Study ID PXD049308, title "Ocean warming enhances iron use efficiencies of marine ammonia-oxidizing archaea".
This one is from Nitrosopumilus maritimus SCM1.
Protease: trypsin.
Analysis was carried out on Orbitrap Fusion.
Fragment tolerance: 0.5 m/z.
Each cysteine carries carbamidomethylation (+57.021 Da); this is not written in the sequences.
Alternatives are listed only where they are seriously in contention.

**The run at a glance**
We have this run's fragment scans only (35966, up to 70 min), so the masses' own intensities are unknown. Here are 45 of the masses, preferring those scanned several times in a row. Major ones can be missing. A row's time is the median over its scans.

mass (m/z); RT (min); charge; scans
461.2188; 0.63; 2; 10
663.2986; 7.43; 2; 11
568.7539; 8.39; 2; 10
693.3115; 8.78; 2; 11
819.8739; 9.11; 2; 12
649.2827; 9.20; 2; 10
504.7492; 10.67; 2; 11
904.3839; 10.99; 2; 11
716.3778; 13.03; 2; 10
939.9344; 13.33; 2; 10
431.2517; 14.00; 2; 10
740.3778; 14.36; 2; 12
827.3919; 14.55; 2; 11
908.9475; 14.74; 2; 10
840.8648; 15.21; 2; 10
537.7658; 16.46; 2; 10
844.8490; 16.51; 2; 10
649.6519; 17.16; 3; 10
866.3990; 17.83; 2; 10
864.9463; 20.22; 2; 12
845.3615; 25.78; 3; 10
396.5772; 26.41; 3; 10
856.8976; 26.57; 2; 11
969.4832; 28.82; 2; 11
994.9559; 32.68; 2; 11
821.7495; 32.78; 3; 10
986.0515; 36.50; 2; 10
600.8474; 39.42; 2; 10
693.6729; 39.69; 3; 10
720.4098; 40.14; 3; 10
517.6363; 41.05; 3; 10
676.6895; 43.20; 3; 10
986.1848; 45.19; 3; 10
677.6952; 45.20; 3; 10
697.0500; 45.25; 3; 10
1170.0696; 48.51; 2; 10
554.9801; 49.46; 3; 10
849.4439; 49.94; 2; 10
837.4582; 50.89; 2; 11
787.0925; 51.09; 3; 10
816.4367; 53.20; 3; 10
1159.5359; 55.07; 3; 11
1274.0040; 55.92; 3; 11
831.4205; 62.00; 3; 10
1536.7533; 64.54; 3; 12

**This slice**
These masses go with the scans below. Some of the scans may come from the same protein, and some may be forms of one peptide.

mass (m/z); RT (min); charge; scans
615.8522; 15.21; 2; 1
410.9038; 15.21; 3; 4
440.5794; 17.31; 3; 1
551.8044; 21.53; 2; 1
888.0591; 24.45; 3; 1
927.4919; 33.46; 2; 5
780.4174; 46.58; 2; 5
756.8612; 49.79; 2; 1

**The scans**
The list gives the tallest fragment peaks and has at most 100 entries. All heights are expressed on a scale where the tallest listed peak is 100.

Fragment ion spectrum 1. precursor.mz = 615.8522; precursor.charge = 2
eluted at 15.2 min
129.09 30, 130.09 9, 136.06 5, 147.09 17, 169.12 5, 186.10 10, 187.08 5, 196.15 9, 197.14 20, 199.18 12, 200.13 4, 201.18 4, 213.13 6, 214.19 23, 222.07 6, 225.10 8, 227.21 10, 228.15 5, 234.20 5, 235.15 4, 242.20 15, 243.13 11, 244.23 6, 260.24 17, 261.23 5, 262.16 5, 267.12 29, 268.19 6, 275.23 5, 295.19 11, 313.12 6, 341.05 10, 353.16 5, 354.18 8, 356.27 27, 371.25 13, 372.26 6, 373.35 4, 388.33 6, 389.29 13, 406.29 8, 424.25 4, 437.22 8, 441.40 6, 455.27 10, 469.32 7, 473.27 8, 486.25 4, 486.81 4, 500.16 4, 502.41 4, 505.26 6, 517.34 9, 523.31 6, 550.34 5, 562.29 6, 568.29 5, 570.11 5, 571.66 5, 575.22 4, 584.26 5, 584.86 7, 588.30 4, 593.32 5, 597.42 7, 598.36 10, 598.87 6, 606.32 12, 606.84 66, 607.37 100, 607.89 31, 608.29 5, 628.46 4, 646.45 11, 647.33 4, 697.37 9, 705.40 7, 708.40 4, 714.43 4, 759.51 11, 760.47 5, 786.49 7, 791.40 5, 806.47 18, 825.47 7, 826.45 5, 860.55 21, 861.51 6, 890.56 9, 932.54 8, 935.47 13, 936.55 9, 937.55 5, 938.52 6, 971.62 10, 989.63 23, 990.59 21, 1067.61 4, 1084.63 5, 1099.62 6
Fragment assignments: 147.09 y1 +K, 275.23 y2 +K, 388.33 y3 +L, 517.34 y4 +E, 646.45 y5 +E, 759.51 y6 +L, 860.55 y7 +T, 989.63 y8 +E, 242.20 b2 +QI, 371.25 b3 +E, 714.43 b6 +TLE, 129.09 y1-18, 628.46 y5-18, 971.62 y8-18, 225.10 b2-17, 353.16 b3-18, 354.18 b3-17, 455.27 b4-17, 568.29 b5-17, 697.37 b6-17, 825.47 b7-18, 938.52 b8-18, 1067.61 b9-17, 214.19 a2, 606.84 precursor-18(2+), 647.33 y5 13C, 760.47 y6 13C, 861.51 y7 13C
Peptide candidates: {"QIETLEELKK": "near certain, 99%"}
Protein: NAD kinase (nadK, A9A5D7)

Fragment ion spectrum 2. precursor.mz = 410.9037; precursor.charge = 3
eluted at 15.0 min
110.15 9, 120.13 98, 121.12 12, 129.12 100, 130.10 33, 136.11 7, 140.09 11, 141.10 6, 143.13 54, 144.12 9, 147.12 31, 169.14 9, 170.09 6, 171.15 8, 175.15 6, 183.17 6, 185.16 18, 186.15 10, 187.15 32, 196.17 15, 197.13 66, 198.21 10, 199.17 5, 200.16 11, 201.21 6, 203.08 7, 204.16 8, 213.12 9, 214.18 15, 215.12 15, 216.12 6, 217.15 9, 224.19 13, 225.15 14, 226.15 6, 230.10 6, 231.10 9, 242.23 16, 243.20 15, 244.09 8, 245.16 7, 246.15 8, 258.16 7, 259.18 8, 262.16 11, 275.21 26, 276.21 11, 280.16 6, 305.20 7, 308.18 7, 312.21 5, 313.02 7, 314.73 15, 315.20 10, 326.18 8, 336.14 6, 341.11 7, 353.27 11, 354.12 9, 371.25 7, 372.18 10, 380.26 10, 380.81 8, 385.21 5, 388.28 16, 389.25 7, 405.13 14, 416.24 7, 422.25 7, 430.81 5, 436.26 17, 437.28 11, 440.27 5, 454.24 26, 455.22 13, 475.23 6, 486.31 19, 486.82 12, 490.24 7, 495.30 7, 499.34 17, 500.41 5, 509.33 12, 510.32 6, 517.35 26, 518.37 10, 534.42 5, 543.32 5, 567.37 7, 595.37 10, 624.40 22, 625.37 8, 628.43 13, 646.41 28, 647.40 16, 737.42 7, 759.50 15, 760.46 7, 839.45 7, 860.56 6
The same neutral mass as scan 1, in a different charge state and at about the same time. Shared peaks include that scan's b2, y1, y2, y3, y4, y5, y6 and y7.
Fragment assignments: 147.12 y1 +K, 275.21 y2 +K, 388.28 y3 +L, 517.35 y4 +E, 259.18 y4(2+), 646.41 y5 +E, 759.50 y6 +L, 380.26 y6(2+), 860.56 y7 +T, 430.81 y7(2+), 495.30 y8(2+) +E, 242.23 b2 +QI, 129.12 y1-18, 258.16 y2-17, 499.34 y4-18, 224.19 b2-18, 225.15 b2-17, 454.24 b4-18, 567.37 b5-18, 214.18 a2, 405.13 precursor-18(3+), 518.37 y4 13C, 760.46 y6 13C
Peptide candidates: {"QIETLEELKK": "near certain, 99%"}
Protein: NAD kinase (nadK, A9A5D7)

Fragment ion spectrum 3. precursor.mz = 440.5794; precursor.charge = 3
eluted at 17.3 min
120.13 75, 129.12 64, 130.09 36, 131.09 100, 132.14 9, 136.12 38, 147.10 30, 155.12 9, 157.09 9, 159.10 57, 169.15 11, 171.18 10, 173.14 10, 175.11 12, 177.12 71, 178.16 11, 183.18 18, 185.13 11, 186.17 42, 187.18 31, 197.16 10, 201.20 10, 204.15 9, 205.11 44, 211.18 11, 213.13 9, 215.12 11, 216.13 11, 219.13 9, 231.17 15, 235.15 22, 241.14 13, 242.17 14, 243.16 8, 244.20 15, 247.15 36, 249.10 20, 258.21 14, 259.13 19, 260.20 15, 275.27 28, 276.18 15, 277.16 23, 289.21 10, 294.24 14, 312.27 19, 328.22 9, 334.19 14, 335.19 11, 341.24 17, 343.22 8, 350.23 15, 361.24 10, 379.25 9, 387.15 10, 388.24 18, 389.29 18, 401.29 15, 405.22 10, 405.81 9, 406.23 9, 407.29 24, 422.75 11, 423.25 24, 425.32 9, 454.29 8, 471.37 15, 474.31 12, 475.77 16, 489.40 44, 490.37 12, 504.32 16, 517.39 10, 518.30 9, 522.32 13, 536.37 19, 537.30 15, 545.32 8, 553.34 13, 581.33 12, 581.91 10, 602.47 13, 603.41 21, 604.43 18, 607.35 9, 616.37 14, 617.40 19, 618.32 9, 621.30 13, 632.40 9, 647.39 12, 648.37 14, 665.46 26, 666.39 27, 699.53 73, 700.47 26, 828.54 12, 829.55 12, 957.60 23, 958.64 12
Fragment assignments: 147.10 y1 +K, 275.27 y2 +K, 489.40 y4 +TI, 602.47 y5 +I, 699.53 y6 +P, 350.23 y6(2+), 828.54 y7 +E, 957.60 y8 +E, 581.33 y10(2+) +GF, 159.10 b2 +SA, 621.30 b6, 129.12 y1-18, 258.21 y2-17, 471.37 y4-18, 131.09 a2, 120.13 F immonium, 490.37 y4 13C, 700.47 y6 13C, 958.64 y8 13C
Peptide candidates: {"SAGFEEPITIKK": "near certain, 99%"}
Protein: NAD kinase (nadK, A9A5D7)

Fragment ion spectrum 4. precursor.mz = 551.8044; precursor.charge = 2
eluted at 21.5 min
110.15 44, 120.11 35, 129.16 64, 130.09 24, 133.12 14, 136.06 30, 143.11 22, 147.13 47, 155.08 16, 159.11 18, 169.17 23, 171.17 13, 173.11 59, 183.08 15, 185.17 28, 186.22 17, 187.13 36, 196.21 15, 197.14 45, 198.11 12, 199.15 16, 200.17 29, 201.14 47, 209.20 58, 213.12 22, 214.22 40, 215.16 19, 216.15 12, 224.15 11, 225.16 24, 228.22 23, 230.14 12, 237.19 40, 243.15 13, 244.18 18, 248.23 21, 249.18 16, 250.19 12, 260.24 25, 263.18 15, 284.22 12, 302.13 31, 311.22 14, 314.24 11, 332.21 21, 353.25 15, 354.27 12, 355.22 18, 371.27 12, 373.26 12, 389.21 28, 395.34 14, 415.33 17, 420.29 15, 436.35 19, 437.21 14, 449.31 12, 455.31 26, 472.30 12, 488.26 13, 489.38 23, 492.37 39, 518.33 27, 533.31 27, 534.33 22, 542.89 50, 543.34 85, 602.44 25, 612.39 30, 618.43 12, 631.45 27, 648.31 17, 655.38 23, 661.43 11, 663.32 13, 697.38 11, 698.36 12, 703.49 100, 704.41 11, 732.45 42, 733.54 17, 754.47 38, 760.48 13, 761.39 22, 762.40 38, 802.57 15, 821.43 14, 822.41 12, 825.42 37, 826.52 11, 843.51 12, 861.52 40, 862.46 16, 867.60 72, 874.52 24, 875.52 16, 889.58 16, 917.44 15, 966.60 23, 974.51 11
Against scan 2, the neutral mass is about 128.10 Da lighter. Recurring here: that scan's y1. Shifted by that mass: scan 2's y3 to 260.24 (y2 here), y4 to 389.21 (y3 here), y5 to 518.33 (y4 here), y6 to 631.45 (y5 here), y7 to 732.45 (y6 here).
Fragment assignments: 147.13 y1 +K, 260.24 y2 +L, 389.21 y3 +E, 518.33 y4 +E, 631.45 y5 +L, 732.45 y6 +T, 861.52 y7 +E, 974.51 y8 +I, 371.27 b3 +QIE, 472.30 b4 +T, 129.16 y1-18, 224.15 b2-18, 225.16 b2-17, 353.25 b3-18, 455.31 b4-17, 697.38 b6-17, 825.42 b7-18, 214.22 a2, 843.51 b7 or y7-18, 542.89 precursor-18(2+), 733.54 y6 13C, 826.52 b7-18 13C, 862.46 y7 13C
Peptide candidates: {"QIETLEELK": "near certain, 99%"}
Protein: NAD kinase (nadK, A9A5D7)

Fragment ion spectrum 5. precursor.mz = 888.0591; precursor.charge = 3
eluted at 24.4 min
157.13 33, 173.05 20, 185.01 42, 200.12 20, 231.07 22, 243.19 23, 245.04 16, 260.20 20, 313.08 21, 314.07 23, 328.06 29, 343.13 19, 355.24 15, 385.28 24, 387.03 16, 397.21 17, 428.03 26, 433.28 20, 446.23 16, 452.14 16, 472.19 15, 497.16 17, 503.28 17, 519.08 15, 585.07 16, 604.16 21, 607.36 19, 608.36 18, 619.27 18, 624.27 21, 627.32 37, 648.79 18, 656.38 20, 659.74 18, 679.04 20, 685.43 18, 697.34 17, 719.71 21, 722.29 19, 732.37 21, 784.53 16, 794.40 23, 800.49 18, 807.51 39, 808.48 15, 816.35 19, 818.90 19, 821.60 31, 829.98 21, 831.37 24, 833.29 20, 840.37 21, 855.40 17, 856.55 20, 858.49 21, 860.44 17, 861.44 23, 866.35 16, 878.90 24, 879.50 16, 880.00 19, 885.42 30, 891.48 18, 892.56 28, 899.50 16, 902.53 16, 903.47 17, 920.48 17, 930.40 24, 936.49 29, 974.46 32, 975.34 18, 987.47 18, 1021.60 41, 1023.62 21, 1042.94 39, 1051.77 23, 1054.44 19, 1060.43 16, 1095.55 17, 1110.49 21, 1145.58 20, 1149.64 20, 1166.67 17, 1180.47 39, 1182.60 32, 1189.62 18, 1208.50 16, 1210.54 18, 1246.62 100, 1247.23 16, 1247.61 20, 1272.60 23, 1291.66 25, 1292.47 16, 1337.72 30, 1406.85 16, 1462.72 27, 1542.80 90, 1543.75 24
Fragment assignments: -
Peptide candidates: none found

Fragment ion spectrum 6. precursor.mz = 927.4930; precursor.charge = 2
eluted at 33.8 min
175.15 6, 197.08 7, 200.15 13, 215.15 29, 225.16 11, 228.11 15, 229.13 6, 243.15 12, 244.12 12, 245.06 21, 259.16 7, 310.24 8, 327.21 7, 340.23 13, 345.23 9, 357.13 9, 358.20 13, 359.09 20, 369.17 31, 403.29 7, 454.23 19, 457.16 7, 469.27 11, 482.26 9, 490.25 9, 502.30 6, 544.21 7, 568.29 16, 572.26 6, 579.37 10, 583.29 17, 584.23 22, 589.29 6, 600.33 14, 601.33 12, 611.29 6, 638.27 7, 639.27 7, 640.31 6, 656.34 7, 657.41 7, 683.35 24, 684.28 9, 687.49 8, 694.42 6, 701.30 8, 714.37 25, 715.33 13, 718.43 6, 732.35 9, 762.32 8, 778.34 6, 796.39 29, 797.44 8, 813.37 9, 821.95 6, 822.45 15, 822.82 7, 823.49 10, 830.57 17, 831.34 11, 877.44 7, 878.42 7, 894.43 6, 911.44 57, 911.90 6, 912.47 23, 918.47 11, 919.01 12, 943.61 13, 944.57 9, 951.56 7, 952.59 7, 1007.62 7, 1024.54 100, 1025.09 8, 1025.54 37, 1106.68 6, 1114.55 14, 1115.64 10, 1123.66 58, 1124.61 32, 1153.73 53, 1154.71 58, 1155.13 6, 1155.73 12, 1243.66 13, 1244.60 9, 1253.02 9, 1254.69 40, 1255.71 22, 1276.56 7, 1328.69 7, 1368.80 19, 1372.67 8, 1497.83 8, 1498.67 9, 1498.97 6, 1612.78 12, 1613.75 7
Fragment assignments: 175.15 y1 +R, 403.29 y4 +GGN, 502.30 y5 +V, 830.57 y8 +TIN, 943.61 y9 +L, 1153.73 y11 +PI, 1254.69 y12 +T, 1497.83 y14 +NE, 228.11 b2 +NL, 357.13 b3 +E, 600.33 b5 +NE, 701.30 b6 +T, 911.44 b8 +PI, 1024.54 b9 +L, 340.23 b3-17, 454.23 b4-17, 583.29 b5-17, 894.43 b8-17, 1007.62 b9-17, 200.15 a2, 572.26 a5, 683.35 b6-18 or y13-18(2+), 918.47 precursor-18(2+), 944.57 y9 13C, 1255.71 y12 13C, 1498.67 y14 13C
Peptide candidates: {"NLENETPILTINVGGNR": "near certain, 99%"}
Protein: NAD kinase (nadK, A9A5D7)

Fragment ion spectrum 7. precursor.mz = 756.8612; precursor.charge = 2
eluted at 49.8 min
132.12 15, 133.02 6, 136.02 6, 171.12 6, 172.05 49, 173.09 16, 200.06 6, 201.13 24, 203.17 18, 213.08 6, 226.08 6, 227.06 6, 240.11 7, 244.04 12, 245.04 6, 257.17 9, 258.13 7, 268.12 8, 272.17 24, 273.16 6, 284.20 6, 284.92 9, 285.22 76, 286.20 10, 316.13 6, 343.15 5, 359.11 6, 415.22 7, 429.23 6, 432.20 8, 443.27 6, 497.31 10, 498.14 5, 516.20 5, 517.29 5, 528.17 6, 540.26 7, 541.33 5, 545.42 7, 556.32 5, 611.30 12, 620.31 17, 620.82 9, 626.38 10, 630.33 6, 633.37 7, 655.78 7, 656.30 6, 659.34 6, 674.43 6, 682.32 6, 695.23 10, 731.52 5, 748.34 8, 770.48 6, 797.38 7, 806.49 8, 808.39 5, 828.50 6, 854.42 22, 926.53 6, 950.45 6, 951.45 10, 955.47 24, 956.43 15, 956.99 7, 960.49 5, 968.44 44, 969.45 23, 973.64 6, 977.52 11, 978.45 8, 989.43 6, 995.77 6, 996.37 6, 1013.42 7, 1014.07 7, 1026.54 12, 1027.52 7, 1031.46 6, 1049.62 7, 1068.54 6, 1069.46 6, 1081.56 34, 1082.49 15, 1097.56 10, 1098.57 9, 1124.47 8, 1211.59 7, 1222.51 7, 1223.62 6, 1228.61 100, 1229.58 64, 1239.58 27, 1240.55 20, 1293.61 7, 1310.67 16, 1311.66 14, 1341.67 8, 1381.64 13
Fragment assignments: -
Peptide candidates: unassigned

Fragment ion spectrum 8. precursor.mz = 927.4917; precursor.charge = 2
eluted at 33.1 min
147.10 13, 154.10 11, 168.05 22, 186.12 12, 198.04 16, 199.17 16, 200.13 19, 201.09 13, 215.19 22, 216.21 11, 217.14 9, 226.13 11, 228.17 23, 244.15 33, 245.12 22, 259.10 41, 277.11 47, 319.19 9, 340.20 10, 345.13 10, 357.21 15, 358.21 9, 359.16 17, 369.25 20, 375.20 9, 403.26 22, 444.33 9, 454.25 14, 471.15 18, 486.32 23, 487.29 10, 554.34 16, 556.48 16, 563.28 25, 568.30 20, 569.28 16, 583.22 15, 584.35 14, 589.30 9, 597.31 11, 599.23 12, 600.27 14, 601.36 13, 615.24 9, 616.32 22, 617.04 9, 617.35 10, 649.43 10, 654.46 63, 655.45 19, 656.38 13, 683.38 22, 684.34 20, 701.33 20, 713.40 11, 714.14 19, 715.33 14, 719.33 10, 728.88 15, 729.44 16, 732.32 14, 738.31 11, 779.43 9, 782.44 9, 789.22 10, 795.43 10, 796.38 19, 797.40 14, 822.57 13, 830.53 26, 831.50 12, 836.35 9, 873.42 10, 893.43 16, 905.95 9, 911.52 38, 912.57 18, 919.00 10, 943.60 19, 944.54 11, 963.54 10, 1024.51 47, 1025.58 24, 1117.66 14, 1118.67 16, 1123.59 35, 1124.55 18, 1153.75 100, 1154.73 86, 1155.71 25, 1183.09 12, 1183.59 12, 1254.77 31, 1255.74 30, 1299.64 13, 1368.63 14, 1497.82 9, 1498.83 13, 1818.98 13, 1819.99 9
The same precursor as scan 6. Shared peaks include that scan's b8, b9, y4, y8, y9, y11, y12 and y14.
Fragment assignments: 403.26 y4, 616.32 y6 +NV, 729.44 y7 +I, 830.53 y8 +T, 943.60 y9 +L, 1153.75 y11 +PI, 1254.77 y12 +T, 1497.82 y14 +NE, 228.17 b2 +NL, 357.21 b3 +E, 471.15 b4 +N, 600.27 b5 +E, 701.33 b6 +T, 911.52 b8 +PI, 1024.51 b9 +L, 340.20 b3-17, 454.25 b4-17, 583.22 b5-17, 683.38 b6-18, 893.43 b8-18, 200.13 a2, 831.50 y8 13C, 912.57 b8 13C, 944.54 y9 13C, 1025.58 b9 13C, 1154.73 y11 13C, 1255.74 y12 13C
Peptide candidates: {"NLENETPILTINVGGNR": "near certain, 99%"}
Protein: NAD kinase (nadK, A9A5D7)

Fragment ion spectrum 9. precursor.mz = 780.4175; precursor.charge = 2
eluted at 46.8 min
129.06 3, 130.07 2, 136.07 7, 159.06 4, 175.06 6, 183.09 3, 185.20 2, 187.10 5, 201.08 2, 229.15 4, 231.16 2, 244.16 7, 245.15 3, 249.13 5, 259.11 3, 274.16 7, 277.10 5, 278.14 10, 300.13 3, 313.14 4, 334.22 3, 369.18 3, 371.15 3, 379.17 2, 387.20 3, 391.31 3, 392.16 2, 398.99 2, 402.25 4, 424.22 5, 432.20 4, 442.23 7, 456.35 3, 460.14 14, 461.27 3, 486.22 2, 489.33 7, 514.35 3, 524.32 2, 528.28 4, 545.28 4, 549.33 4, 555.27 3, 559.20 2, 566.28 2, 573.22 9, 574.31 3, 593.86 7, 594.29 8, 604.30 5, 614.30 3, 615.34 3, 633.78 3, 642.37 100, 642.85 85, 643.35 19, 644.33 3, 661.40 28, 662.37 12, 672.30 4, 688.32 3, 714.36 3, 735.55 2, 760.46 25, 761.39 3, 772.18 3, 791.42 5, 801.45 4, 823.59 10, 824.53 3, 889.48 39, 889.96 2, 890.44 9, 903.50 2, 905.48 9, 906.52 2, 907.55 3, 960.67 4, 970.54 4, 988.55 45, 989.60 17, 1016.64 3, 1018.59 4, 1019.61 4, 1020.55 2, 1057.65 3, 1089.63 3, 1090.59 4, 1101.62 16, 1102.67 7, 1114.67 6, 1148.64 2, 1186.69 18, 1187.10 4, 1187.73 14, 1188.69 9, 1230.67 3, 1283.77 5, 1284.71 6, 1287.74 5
Fragment assignments: 175.06 y1 +R, 402.25 y3 +IN, 549.33 y4 +F, 791.42 y6 +EI, 905.48 y7 +N, 1018.59 y8 +L, 1089.63 y9 +A, 1186.69 y10 +P, 594.29 y10(2+), 1283.77 y11 +P, 642.37 y11(2+), 277.10 b2 +EF, 259.11 b2-18, 524.32 b5-18, 249.13 a2, 514.35 a5, 906.52 y7 13C
Peptide candidates: {"EFPPALNEIFINR": "near certain, 99%"}
Protein: NAD kinase (nadK, A9A5D7)

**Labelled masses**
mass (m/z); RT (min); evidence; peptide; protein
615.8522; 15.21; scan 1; QIETLEELKK; nadK
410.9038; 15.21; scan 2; QIETLEELKK; nadK
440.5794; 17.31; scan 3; SAGFEEPITIKK; nadK
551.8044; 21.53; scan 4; QIETLEELK; nadK
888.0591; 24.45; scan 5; unknown; -
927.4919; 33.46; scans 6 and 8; NLENETPILTINVGGNR; nadK
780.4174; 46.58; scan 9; EFPPALNEIFINR; nadK
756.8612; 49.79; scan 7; unknown; -

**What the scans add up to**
- Scans 1, 2, 3, 4, 6, 8 and 9: 5 peptides of NAD kinase (nadK, A9A5D7). These scans cover residues 55-64, 85-101, 140-152 and 244-255 of its 278 residues.